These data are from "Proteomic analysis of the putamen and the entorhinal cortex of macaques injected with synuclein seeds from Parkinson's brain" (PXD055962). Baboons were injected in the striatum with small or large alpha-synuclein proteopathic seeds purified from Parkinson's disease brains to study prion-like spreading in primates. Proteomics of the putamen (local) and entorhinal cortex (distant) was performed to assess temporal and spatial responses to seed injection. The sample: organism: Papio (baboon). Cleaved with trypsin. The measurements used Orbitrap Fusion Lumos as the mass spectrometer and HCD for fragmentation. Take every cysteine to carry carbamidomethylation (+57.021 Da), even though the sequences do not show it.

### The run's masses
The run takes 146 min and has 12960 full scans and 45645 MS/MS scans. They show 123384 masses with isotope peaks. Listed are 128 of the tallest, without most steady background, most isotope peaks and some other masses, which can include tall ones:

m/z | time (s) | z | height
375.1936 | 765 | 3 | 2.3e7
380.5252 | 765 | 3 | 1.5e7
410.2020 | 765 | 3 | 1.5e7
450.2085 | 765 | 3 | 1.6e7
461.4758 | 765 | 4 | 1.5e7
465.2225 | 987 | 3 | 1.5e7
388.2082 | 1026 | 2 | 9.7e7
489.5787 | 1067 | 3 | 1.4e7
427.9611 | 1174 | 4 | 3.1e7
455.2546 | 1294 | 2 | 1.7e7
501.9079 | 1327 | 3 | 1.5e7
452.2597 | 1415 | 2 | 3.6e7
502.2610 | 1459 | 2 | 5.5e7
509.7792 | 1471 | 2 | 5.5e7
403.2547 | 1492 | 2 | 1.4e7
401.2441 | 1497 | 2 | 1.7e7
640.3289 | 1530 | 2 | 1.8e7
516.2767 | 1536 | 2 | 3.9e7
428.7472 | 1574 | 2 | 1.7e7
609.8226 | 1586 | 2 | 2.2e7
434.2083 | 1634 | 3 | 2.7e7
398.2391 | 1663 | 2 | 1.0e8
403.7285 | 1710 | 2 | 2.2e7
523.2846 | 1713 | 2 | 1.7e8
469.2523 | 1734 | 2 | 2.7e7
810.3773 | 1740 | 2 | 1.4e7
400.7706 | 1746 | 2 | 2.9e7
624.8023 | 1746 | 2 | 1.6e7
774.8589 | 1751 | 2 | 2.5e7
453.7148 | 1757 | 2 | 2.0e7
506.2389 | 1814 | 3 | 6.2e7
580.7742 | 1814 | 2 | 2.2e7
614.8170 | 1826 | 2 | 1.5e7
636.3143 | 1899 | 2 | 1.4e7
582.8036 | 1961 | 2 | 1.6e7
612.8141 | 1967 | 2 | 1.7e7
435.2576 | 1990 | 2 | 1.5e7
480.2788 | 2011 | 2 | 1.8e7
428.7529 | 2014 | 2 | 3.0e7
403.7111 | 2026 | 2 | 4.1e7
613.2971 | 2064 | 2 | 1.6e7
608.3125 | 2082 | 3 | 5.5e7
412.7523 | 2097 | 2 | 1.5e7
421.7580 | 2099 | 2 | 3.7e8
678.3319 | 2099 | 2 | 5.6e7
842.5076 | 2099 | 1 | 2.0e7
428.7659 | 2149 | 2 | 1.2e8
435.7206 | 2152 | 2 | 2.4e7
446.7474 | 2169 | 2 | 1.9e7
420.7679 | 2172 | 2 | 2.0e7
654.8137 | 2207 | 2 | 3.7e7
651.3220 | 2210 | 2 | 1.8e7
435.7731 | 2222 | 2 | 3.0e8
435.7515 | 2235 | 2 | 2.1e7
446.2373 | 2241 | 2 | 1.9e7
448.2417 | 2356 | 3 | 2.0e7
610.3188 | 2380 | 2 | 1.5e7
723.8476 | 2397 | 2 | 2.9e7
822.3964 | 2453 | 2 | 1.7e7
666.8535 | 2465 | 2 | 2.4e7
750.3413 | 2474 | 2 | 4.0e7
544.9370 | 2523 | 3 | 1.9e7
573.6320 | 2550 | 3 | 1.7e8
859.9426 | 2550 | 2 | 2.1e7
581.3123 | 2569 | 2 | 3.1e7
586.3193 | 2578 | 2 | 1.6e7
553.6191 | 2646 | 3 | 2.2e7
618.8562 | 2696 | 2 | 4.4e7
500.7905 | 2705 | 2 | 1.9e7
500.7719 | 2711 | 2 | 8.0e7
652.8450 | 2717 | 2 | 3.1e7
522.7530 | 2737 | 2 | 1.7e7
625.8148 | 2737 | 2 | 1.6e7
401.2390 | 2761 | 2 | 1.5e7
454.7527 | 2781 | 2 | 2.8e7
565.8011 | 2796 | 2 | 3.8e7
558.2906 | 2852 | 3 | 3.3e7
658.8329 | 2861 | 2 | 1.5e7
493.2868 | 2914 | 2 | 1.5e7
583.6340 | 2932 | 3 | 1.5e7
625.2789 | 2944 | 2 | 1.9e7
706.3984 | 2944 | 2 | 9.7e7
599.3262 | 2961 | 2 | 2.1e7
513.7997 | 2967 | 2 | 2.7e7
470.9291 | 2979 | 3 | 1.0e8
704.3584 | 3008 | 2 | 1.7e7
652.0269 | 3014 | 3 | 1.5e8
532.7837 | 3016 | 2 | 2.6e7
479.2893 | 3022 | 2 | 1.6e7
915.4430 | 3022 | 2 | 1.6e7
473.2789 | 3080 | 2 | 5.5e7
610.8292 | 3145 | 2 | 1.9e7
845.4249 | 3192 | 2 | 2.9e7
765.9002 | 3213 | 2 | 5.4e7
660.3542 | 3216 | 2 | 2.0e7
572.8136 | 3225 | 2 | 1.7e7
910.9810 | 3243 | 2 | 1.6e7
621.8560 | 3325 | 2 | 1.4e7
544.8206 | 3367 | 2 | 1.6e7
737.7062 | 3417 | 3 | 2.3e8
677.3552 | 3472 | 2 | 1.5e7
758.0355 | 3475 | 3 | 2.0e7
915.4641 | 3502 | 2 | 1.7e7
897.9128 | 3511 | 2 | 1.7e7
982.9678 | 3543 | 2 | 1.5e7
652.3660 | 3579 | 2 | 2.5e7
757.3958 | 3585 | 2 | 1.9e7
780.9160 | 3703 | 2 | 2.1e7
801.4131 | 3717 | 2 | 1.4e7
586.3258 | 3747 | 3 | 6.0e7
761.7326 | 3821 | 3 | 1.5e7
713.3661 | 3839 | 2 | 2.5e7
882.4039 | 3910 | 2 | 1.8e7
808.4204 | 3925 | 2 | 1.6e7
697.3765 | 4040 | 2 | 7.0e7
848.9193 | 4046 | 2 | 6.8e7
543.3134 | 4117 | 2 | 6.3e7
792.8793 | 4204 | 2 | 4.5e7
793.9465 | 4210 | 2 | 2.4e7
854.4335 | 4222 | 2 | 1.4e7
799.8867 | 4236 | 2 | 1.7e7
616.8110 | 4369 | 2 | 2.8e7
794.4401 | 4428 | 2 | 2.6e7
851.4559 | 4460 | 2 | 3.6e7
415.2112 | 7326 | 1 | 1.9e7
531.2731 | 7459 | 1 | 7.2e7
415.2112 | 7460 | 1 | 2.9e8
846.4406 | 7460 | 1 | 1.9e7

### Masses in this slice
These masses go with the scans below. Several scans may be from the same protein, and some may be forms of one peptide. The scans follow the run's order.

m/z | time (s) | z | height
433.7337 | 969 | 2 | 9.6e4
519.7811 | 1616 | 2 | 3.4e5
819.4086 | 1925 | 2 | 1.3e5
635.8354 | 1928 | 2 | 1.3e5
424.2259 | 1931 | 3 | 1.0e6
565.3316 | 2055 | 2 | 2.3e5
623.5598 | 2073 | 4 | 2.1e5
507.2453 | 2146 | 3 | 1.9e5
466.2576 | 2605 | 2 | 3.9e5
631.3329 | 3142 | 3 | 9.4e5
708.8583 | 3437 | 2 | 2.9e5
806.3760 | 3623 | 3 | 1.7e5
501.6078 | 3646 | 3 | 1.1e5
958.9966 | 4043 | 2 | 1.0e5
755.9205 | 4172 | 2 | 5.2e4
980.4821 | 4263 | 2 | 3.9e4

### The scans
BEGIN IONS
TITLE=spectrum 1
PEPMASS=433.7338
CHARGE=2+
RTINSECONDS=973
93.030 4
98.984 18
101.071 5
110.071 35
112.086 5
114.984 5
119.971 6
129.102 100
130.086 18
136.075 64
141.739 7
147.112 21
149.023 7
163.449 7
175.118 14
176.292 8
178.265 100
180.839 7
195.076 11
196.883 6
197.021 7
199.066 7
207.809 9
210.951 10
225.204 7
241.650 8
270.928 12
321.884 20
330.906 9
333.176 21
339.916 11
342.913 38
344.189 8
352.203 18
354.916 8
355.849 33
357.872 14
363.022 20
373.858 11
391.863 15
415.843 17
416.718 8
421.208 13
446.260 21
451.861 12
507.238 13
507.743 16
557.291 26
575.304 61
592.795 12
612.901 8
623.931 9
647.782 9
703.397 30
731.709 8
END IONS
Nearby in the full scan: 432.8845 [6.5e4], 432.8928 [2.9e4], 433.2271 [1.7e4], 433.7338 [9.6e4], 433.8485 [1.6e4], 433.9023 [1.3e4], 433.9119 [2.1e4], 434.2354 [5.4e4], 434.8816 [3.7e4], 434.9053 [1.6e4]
Explained peaks:
147.112,y1
333.176,y3
446.260,y4
575.304,y5
703.397,y6
352.203,y6²⁺
421.208,b3
129.102,y1-H2O
130.086,y1-NH3
557.291,y5-H2O
136.075,immonium Y
Potential peptides:
  YKELGEK: probable
Source protein: Protein disulfide-isomerase (PDIA3, A9X1C0, Papio anubis)

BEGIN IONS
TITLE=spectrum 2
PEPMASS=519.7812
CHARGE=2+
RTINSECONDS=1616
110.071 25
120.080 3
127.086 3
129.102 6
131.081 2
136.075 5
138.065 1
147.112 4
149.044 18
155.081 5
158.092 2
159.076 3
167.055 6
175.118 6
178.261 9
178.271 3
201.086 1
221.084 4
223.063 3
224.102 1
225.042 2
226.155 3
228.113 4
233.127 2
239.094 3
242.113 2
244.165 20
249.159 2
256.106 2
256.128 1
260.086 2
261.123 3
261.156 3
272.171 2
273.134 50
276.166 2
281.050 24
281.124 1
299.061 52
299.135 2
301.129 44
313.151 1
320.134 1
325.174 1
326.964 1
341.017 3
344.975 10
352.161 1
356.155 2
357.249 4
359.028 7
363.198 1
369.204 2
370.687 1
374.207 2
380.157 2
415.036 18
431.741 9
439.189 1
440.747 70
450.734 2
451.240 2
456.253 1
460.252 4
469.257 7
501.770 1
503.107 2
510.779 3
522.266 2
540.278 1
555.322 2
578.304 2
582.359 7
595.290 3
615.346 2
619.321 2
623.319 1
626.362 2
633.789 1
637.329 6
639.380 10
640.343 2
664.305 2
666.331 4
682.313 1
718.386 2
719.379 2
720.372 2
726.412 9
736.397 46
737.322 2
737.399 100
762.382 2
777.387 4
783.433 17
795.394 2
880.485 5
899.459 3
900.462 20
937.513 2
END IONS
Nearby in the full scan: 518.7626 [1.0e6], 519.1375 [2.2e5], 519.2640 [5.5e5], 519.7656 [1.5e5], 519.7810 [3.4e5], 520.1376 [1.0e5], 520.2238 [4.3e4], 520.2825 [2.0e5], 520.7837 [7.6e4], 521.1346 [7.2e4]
Explained peaks:
147.112,y1
244.165,y2
357.249,y3
582.359,y6
639.380,y7
726.412,y8
783.433,y9
880.485,y10
440.747,y10²⁺
937.513,y11
469.257,y11²⁺
159.076,b2
256.128,b3
313.151,b4
682.313,b9
795.394,b10
129.102,y1-H2O
226.155,y2-H2O
431.741,y10-H2O²⁺
460.252,y11-H2O²⁺
439.189,b6-H2O
664.305,b9-H2O
777.387,b10-H2O
131.081,a2
510.779,prec-H2O²⁺
224.102,int. PGS-H2O
242.113,int. PGS
299.135,int. GPGS
Potential peptides:
  TGPGSGPGALPK: secure
Source protein: Zinc finger piccolo-type domain-containing protein (A0A8I5N092, Papio anubis)

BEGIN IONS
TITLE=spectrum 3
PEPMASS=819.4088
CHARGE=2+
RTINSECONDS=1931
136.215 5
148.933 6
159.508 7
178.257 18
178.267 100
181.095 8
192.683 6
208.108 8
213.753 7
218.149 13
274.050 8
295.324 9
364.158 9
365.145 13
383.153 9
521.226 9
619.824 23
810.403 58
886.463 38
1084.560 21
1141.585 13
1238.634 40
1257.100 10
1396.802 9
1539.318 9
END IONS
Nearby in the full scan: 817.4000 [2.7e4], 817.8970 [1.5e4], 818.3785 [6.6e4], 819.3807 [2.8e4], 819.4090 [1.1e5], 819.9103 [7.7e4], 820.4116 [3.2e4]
Explained peaks:
218.149,y2
886.463,y8
1084.560,y10
1141.585,y11
1238.634,y12
619.824,y12²⁺
208.108,b2-H2O
383.153,b4-NH3
810.403,prec-H2O²⁺
Potential peptides:
  QPSSPGPTPQNLSEAK: probable
Source protein: Alpha-1-syntrophin (CDK5RAP1, A0A8I5N6C2, Papio anubis)

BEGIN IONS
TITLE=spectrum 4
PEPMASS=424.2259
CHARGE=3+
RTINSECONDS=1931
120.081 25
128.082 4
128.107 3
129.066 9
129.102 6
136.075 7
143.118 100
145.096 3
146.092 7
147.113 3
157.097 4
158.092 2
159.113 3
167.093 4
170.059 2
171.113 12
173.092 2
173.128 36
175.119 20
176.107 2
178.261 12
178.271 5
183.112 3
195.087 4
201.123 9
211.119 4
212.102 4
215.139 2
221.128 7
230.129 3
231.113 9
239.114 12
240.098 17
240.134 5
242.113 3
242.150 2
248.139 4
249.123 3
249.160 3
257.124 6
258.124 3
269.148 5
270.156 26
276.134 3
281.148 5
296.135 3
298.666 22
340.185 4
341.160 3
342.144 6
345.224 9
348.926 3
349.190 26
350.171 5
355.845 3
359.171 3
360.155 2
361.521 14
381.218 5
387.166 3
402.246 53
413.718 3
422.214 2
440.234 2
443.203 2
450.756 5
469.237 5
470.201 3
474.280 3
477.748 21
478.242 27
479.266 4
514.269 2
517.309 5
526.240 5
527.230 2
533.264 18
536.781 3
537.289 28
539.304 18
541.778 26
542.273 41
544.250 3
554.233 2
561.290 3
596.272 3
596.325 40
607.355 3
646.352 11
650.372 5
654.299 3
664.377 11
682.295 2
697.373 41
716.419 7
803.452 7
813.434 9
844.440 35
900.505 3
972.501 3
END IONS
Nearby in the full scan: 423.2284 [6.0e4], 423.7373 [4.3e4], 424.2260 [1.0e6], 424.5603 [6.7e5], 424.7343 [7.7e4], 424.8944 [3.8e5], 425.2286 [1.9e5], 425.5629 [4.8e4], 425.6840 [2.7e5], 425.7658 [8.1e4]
Explained peaks:
175.119,y1
345.224,y3
402.246,y4
539.304,y5
270.156,y5²⁺
596.325,y6
298.666,y6²⁺
697.373,y7
349.190,y7²⁺
844.440,y8
972.501,y9
171.113,b2
158.092,y1-NH3
340.185,y7-H2O²⁺
413.718,y8-H2O²⁺
477.748,y9-H2O²⁺
478.242,y9-NH3²⁺
541.778,y10-H2O²⁺
542.273,y10-NH3²⁺
143.118,a2
167.093,int. GH-CO
195.087,int. GH
221.128,int. FT-CO
231.113,int. FT-H2O
242.150,int. LQ
248.139,int. QF-CO
249.123,int. FT
257.124,int. QQ
276.134,int. QF
296.135,int. TGH
443.203,int. FTGH
120.081,immonium F
Potential peptides:
  GLQQFTGHGGLR: secure
Source protein: NADH dehydrogenase [ubiquinone] 1 alpha subcomplex subunit 12 (NDUFA12, A0A096N2Y0, Papio anubis)
Likely co-fragmented peptide: VTASVYIPAHGR [z=3] - b2 201.123, y4 440.234, y5 537.289, y6 650.372, y7 813.434

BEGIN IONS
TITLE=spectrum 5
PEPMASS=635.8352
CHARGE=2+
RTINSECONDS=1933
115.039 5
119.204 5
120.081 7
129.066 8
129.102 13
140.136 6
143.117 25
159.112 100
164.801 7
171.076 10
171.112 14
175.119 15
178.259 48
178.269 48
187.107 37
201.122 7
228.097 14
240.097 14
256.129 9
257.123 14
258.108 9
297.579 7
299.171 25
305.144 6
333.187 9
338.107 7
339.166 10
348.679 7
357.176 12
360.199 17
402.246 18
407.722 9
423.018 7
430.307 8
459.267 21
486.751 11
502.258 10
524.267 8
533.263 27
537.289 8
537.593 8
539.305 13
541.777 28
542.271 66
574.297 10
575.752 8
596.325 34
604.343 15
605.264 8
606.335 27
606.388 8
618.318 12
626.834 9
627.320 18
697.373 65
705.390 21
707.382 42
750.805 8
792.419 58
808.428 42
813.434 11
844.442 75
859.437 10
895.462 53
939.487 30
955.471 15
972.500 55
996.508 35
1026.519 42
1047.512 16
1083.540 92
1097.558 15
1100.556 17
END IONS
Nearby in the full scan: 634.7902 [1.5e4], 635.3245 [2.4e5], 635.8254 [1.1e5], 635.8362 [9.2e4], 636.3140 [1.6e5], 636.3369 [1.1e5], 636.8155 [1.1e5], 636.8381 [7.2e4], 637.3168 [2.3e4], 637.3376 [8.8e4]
The same neutral mass as scan 4, in a different charge state and at about the same time. The peaks in common include that scan's b2, y1, y4, y5, y6, y7, y8 and y9.
Explained peaks:
175.119,y1
402.246,y4
539.305,y5
596.325,y6
697.373,y7
844.442,y8
972.500,y9
486.751,y9²⁺
1100.556,y10
171.112,b2
299.171,b3
574.297,b5
955.471,y9-NH3
1083.540,y10-NH3
541.777,y10-H2O²⁺
542.271,y10-NH3²⁺
143.117,a2
626.834,prec-H2O²⁺
627.320,prec-NH3²⁺
120.081,immonium F
Potential peptides:
  GLQQFTGHGGLR: secure
Source protein: NADH dehydrogenase [ubiquinone] 1 alpha subcomplex subunit 12 (NDUFA12, A0A096N2Y0, Papio anubis)
Likely co-fragmented peptide: SVSTSTTFVQGR [z=2] - b2 187.107, y3 360.199, y4 459.267, y5 606.335, y6 707.382, y7 808.428, y8 895.462, y9 996.508

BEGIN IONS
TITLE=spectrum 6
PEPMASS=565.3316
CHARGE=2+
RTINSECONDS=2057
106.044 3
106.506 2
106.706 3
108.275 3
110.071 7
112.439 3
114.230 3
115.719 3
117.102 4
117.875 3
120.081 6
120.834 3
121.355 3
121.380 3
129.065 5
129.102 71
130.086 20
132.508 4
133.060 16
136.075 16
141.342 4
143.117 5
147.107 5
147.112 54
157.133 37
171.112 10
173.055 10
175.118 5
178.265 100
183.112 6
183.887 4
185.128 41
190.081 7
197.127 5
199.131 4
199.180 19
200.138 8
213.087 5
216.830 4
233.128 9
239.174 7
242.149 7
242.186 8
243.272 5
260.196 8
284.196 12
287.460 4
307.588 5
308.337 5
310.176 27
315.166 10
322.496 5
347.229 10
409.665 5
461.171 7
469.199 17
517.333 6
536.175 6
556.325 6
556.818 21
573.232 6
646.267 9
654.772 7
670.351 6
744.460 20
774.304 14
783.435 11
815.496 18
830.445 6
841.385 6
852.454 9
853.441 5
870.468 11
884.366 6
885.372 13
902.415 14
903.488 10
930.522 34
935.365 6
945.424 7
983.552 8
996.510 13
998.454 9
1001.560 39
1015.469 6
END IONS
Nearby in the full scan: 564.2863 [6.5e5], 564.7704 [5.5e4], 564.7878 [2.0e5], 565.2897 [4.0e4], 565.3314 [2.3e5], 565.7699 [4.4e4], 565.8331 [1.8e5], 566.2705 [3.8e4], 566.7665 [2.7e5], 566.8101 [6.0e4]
Explained peaks:
147.112,y1
260.196,y2
347.229,y3
517.333,y5
744.460,y8
815.496,y9
930.522,y10
1001.560,y11
200.138,b2
315.166,b3
670.351,b8
783.435,b9
870.468,b10
983.552,b11
129.102,y1-H2O
130.086,y1-NH3
242.186,y2-H2O
183.112,b2-NH3
852.454,b10-H2O
853.441,b10-NH3
556.325,prec-H2O²⁺
556.818,prec-NH3²⁺
284.196,int. LGI
Potential peptides:
  KADAGGLGISIK: secure
Source protein: Alpha-1-syntrophin (CDK5RAP1, A0A8I5N6C2, Papio anubis)

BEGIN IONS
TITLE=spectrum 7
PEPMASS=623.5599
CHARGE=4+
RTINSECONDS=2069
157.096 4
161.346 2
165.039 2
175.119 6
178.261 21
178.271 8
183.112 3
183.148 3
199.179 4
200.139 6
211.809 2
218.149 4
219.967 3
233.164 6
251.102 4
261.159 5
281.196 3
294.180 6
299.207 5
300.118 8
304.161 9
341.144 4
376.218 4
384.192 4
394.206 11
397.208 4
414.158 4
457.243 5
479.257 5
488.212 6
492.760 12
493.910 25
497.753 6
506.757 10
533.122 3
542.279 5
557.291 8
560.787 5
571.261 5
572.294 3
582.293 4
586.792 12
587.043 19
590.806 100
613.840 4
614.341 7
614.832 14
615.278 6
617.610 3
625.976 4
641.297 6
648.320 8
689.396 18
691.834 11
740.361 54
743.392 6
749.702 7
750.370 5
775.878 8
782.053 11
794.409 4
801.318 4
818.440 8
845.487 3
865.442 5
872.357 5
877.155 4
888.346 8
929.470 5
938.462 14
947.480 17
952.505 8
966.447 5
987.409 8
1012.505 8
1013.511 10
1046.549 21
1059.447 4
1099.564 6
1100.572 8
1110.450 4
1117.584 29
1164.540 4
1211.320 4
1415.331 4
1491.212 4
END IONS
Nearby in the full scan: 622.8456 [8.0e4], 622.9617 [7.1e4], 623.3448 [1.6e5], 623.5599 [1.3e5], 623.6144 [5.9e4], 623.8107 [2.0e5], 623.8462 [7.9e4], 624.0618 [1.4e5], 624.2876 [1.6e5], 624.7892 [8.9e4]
Explained peaks:
175.119,y1
304.161,y2
542.279,y10²⁺
590.806,y11²⁺
394.206,y11³⁺
648.320,y12²⁺
691.834,y13²⁺
740.361,y14²⁺
493.910,y14³⁺
775.878,y15²⁺
938.462,y18²⁺
625.976,y18³⁺
749.702,y21³⁺
782.053,y22³⁺
586.792,y22⁴⁺
488.212,b4
1012.505,b9
506.757,b9²⁺
582.293,y11-NH3²⁺
497.753,b9-H2O²⁺
300.118,int. PSD
341.144,int. PDQ
397.208,int. PEVA
587.043,y22⁴⁺ 13C
1013.511,b9 13C
Potential peptides:
  FPDQKPEVAPSDPGTAAPPREER: secure
Source protein: Rabphilin-3A (RPH3A, A0A096MUB6, Papio anubis)
Likely co-fragmented peptide: KAVEEPLNAFK [z=2] - b2 200.139, y2 294.180, b3 299.207, y4 479.257, b5 557.291, y6 689.396, y7 818.440, y8 947.480, b9 952.505, y9 1046.549, y10 1117.584

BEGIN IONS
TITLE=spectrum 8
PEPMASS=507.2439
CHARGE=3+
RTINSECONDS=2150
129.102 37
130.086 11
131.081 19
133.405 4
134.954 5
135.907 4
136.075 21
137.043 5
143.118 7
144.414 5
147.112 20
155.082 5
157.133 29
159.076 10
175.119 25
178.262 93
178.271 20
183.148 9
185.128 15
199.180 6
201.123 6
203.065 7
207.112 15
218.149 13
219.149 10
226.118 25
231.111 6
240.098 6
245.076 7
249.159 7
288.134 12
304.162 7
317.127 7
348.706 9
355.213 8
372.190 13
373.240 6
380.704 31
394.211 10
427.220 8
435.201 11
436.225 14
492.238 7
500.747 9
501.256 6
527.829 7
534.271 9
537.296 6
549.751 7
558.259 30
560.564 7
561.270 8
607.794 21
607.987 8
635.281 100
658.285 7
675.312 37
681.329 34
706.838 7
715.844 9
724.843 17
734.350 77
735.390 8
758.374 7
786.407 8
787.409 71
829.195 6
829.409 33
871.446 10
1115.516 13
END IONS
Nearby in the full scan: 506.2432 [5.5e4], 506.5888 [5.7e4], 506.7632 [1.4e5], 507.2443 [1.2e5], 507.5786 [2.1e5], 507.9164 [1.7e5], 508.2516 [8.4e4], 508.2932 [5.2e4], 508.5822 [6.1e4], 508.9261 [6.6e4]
Explained peaks:
147.112,y1
218.149,y2
534.271,y5
871.446,y8
436.225,y8²⁺
500.747,y9²⁺
1115.516,y10
558.259,y10²⁺
607.794,y11²⁺
681.329,y12²⁺
724.843,y13²⁺
159.076,b2
129.102,y1-H2O
130.086,y1-NH3
201.123,y2-NH3
427.220,y8-H2O²⁺
492.238,y9-NH3²⁺
549.751,y10-NH3²⁺
715.844,y13-H2O²⁺
288.134,b3-H2O
131.081,a2
317.127,int. VCG
Potential peptides:
  ASFVDEHTVCGVAK: secure
Source protein: thioredoxin-disulfide reductase (NADPH) (TXNRD2, A0A096N6U2, Papio anubis)
Likely co-fragmented peptide: VKEGM(+15.99)NIVEAMER [z=3] - y1 175.119, y2 304.162, y3 435.201, b5 561.270, y5 635.281, b6 675.312, y6 734.350

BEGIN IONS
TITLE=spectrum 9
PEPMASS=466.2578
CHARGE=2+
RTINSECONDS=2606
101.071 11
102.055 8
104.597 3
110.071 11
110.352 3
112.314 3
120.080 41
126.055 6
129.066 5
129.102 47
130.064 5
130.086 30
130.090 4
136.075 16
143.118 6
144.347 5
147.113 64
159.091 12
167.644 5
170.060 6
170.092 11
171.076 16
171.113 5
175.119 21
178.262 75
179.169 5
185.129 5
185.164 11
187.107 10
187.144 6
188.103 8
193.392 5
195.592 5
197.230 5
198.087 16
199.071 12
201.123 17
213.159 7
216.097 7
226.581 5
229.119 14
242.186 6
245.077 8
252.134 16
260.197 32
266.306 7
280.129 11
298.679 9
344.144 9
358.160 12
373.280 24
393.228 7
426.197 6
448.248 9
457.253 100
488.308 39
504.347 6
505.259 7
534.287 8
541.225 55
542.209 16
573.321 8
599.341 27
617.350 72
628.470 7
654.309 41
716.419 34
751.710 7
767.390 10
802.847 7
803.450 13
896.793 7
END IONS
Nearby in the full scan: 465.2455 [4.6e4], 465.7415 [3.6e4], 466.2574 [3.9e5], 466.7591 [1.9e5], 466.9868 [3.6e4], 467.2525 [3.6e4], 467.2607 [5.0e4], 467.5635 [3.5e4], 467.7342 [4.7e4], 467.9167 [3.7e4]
Explained peaks:
147.113,y1
260.197,y2
373.280,y3
488.308,y4
617.350,y5
716.419,y6
803.450,y7
216.097,b2
129.102,y1-H2O
130.086,y1-NH3
242.186,y2-H2O
599.341,y5-H2O
393.228,y7-H2O²⁺
198.087,b2-H2O
199.071,b2-NH3
426.197,b4-H2O
541.225,b5-H2O
542.209,b5-NH3
654.309,b6-H2O
767.390,b7-H2O
101.071,a1
188.103,a2
457.253,prec-H2O²⁺
187.107,int. SV
201.123,int. VE-CO
229.119,int. VE
245.077,int. ED
344.144,int. VED
358.160,int. EDI
102.055,immonium E
Potential peptides:
  QSVEDILK: secure
Source protein: Phosphoglucomutase-1 (A0A2I3N9B2, Papio anubis)

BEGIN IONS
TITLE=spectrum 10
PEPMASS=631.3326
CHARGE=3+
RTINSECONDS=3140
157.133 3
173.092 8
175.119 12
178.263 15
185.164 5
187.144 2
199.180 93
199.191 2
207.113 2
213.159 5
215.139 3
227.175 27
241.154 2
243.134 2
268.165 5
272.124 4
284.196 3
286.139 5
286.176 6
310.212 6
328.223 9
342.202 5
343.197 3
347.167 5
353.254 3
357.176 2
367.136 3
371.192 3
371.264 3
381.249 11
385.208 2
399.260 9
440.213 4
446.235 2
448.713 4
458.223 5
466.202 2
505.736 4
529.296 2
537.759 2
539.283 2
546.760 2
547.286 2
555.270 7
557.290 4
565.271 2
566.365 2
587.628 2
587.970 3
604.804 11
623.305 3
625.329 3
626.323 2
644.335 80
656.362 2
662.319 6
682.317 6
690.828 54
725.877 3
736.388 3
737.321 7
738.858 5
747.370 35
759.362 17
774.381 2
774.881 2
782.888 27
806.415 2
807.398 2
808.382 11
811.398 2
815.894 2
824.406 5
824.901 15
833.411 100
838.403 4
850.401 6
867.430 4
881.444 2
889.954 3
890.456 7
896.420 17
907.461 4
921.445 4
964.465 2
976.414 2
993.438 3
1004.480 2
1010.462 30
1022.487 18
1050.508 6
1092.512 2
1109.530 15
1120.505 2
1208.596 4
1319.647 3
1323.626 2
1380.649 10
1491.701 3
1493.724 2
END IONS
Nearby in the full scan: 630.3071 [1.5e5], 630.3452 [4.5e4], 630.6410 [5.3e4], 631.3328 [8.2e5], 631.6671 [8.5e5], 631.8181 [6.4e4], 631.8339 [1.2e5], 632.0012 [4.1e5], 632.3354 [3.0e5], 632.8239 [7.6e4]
Explained peaks:
175.119,y1
347.167,y3
446.235,y4
547.286,y5
644.335,y6
759.362,y7
896.420,y8
448.713,y8²⁺
1010.462,y9
505.736,y9²⁺
1109.530,y10
555.270,y10²⁺
1208.596,y11
604.804,y11²⁺
1323.626,y12
662.319,y12²⁺
1380.649,y13
690.828,y13²⁺
1493.724,y14
747.370,y14²⁺
782.888,y15²⁺
833.411,y16²⁺
889.954,y17²⁺
227.175,b2
328.223,b3
399.260,b4
626.323,y6-H2O
993.438,y9-NH3
1092.512,y10-NH3
546.760,y10-NH3²⁺
682.317,y13-NH3²⁺
738.858,y14-NH3²⁺
774.381,y15-NH3²⁺
824.406,y16-H2O²⁺
824.901,y16-NH3²⁺
881.444,y17-NH3²⁺
310.212,b3-H2O
381.249,b4-H2O
199.180,a2
371.264,a4
625.329,prec-H2O³⁺
173.092,int. TA
187.144,int. IT-CO
215.139,int. IT
268.165,int. ITA-H2O
272.124,int. GDV
286.139,int. IGD
286.176,int. ITA
343.197,int. TAIG
357.176,int. AIGD
367.136,int. NHD
371.192,int. GDVV
385.208,int. IGDV
466.202,int. VNHD
774.881,y15-NH3²⁺ 13C
Potential peptides:
  LITAIGDVVNHDPTVGDR: secure
Source protein: Alpha-1,4 glucan phosphorylase (PYGM, B0CM64, Papio anubis)

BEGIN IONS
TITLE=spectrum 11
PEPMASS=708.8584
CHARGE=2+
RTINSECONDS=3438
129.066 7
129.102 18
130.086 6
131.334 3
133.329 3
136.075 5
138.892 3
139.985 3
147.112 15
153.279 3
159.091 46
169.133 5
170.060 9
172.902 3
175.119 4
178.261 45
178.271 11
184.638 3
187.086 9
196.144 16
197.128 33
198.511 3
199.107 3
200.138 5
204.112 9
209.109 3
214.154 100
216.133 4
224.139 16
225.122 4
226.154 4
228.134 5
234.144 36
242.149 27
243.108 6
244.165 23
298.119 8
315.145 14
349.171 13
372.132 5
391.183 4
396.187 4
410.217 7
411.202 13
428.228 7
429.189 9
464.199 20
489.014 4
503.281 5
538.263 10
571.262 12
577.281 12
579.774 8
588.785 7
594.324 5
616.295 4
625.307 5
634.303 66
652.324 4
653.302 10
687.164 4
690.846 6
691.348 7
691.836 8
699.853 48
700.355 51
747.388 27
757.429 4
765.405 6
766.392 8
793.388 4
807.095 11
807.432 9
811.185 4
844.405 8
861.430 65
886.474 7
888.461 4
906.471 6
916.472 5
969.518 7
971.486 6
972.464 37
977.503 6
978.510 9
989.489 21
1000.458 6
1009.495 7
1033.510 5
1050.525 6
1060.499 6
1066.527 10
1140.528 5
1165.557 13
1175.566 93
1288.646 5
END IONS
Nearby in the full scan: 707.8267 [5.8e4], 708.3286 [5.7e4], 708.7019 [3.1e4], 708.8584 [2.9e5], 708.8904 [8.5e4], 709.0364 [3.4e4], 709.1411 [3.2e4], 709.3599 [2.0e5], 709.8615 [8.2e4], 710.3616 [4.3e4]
Explained peaks:
147.112,y1
234.144,y2
349.171,y3
464.199,y4
577.281,y5
634.303,y6
747.388,y7
861.430,y8
989.489,y9
1175.566,y10
1288.646,y11
242.149,b2
428.228,b3
129.102,y1-H2O
130.086,y1-NH3
216.133,y2-H2O
616.295,y6-H2O
844.405,y8-NH3
971.486,y9-H2O
972.464,y9-NH3
579.774,y10-NH3²⁺
224.139,b2-H2O
225.122,b2-NH3
410.217,b3-H2O
411.202,b3-NH3
652.324,b5-H2O
653.302,b5-NH3
765.405,b6-H2O
766.392,b6-NH3
1050.525,b9-H2O
1165.557,b10-H2O
214.154,a2
699.853,prec-H2O²⁺
200.138,int. NL-CO
228.134,int. NL
243.108,int. QN
315.145,int. WQ
429.189,int. WQN
159.091,immonium W
700.355,prec-H2O²⁺ 13C
Potential peptides:
  QIWQNLGLDDSK: secure
Source protein: Alanine--tRNA ligase (AARS, A0A096NPI6, Papio anubis)

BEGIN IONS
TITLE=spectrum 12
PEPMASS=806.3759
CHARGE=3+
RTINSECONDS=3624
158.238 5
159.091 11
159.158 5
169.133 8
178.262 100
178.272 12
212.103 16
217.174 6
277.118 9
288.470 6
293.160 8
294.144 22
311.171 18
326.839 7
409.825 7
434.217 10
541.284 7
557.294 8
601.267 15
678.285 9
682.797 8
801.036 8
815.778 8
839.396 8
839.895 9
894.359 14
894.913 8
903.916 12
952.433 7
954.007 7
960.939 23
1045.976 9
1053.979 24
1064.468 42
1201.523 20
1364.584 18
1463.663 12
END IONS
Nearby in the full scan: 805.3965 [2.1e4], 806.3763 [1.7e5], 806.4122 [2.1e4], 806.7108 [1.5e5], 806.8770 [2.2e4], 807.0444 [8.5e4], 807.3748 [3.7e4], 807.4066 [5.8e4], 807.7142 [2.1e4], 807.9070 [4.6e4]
Explained peaks:
434.217,y3
678.285,y5
894.359,y7
1064.468,y9
1201.523,y10
601.267,y10²⁺
1364.584,y11
682.797,y11²⁺
1463.663,y12
839.396,y14²⁺
903.916,y15²⁺
960.939,y16²⁺
1053.979,y17²⁺
212.103,b2
311.171,b3
894.913,y15-H2O²⁺
952.433,y16-NH3²⁺
293.160,b3-H2O
294.144,b3-NH3
159.091,immonium W
839.895,y14²⁺ 13C
Potential peptides:
  NPVWNETLVYHGITDEDMQR: secure
Source protein: Rabphilin-3A (RPH3A, A0A096MUB6, Papio anubis)

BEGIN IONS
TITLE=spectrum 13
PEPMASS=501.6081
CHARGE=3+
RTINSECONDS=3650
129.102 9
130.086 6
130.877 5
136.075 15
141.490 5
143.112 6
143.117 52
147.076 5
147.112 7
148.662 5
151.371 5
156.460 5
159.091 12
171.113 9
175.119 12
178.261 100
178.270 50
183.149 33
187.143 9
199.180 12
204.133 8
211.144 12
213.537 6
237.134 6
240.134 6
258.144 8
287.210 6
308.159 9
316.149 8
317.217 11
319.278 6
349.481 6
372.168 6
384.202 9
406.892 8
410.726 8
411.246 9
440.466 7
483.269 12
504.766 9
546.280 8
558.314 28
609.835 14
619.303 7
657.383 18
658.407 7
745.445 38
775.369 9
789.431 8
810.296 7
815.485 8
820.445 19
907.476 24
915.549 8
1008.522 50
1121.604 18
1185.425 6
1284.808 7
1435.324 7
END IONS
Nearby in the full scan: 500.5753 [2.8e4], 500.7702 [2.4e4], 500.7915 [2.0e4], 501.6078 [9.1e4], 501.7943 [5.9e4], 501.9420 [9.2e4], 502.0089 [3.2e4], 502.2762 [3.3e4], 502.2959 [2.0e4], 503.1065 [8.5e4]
Explained peaks:
175.119,y1
411.246,y3
558.314,y4
657.383,y5
820.445,y6
410.726,y6²⁺
907.476,y7
1008.522,y8
504.766,y8²⁺
1121.604,y9
609.835,y10²⁺
406.892,y10³⁺
171.113,b2
143.117,a2
384.202,int. VFH
483.269,int. VFHV
136.075,immonium Y
Potential peptides:
  GLNPLTSYVFHVR: secure
Source protein: receptor protein-tyrosine kinase (EPHA4, A0A096MZK5, Papio anubis)
Likely co-fragmented peptide: SGLSDIILGK [z=2] - y1 147.112, y2 204.133, b3 258.144, y3 317.217, y7 745.445, y9 915.549

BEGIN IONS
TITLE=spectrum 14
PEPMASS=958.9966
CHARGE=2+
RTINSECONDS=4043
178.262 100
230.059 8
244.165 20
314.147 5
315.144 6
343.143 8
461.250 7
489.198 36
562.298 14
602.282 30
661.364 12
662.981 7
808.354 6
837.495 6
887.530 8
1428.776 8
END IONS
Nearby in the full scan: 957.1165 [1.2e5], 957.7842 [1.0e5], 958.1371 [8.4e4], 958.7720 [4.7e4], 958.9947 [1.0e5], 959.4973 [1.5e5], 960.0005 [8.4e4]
Explained peaks:
461.250,y3
562.298,y4
661.364,y5
887.530,y7
1428.776,y12
230.059,b2-H2O
343.143,b3-H2O
314.147,int. QNA
Potential peptides:
  CSLQNAQEVLIVTWQK: probable
Source protein: OX-2 membrane glycoprotein (CD200, A0A2I3LGN1, Papio anubis)

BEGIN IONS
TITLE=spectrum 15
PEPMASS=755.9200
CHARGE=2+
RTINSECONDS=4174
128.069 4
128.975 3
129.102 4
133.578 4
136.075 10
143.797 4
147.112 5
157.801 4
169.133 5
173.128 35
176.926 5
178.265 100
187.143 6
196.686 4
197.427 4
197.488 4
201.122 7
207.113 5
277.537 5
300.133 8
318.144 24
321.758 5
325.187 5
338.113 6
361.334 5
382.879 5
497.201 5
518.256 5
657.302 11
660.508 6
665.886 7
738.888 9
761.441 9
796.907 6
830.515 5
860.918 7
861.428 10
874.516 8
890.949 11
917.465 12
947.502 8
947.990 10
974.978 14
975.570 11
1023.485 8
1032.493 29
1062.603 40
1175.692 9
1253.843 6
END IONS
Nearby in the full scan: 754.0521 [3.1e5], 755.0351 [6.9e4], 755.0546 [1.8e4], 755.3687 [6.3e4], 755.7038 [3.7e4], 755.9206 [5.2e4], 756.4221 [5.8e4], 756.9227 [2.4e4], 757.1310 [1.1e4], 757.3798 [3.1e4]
Explained peaks:
147.112,y1
761.441,y7
874.516,y8
975.570,y9
1062.603,y10
1175.692,y11
129.102,y1-H2O
318.144,b3-H2O
518.256,b5-H2O
207.113,a2
Potential peptides:
  FSTISTLSDISVLK: probable
Source protein: Protein EFR3 homolog B (EFR3B, A0A096NYD0, Papio anubis)

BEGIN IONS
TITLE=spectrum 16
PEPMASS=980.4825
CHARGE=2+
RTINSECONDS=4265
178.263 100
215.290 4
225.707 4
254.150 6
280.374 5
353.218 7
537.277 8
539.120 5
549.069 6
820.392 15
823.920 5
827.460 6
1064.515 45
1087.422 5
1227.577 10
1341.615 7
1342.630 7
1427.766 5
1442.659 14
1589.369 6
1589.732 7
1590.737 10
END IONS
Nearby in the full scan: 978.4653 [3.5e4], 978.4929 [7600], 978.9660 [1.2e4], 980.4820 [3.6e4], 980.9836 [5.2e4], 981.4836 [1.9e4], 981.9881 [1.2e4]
Explained peaks:
537.277,y4
820.392,y7
1064.515,y9
1227.577,y10
1341.615,y11
1442.659,y12
1589.732,y13
254.150,b3-H2O
353.218,b4-H2O
1342.630,y11 13C
1590.737,y13 13C
Potential peptides:
  AVTVFTNYPFPGETFNR: probable
Source protein: Glycogen debranching enzyme (AGL, A0A2I3M4U8, Papio anubis)

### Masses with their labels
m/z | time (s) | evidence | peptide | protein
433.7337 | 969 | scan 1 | YKELGEK | PDIA3
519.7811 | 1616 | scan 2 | TGPGSGPGALPK | Zinc finger piccolo-type domain-containing protein (A0A8I5N092)
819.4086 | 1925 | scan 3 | QPSSPGPTPQNLSEAK | CDK5RAP1
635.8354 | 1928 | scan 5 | GLQQFTGHGGLR | NDUFA12
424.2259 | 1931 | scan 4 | GLQQFTGHGGLR | NDUFA12
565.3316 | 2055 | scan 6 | KADAGGLGISIK | CDK5RAP1
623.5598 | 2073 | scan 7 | FPDQKPEVAPSDPGTAAPPREER | RPH3A
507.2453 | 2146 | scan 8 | ASFVDEHTVCGVAK | TXNRD2
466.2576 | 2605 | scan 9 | QSVEDILK | Phosphoglucomutase-1 (A0A2I3N9B2)
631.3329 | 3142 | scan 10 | LITAIGDVVNHDPTVGDR | PYGM
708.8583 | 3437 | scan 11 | QIWQNLGLDDSK | AARS
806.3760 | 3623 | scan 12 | NPVWNETLVYHGITDEDMQR | RPH3A
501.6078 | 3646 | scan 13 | GLNPLTSYVFHVR | EPHA4
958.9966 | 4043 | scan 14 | CSLQNAQEVLIVTWQK | CD200
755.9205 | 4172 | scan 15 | FSTISTLSDISVLK | EFR3B
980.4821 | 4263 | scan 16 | AVTVFTNYPFPGETFNR | AGL

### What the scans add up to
- Scans 3 and 6: 2 peptides of Alpha-1-syntrophin (CDK5RAP1, A0A8I5N6C2, Papio anubis). These scans cover residues 92-103 and 198-213 of its 508 residues.
- Scans 7 and 12: 2 peptides of Rabphilin-3A (RPH3A, A0A096MUB6, Papio anubis). These scans cover residues 310-332 and 456-475 of its 694 residues.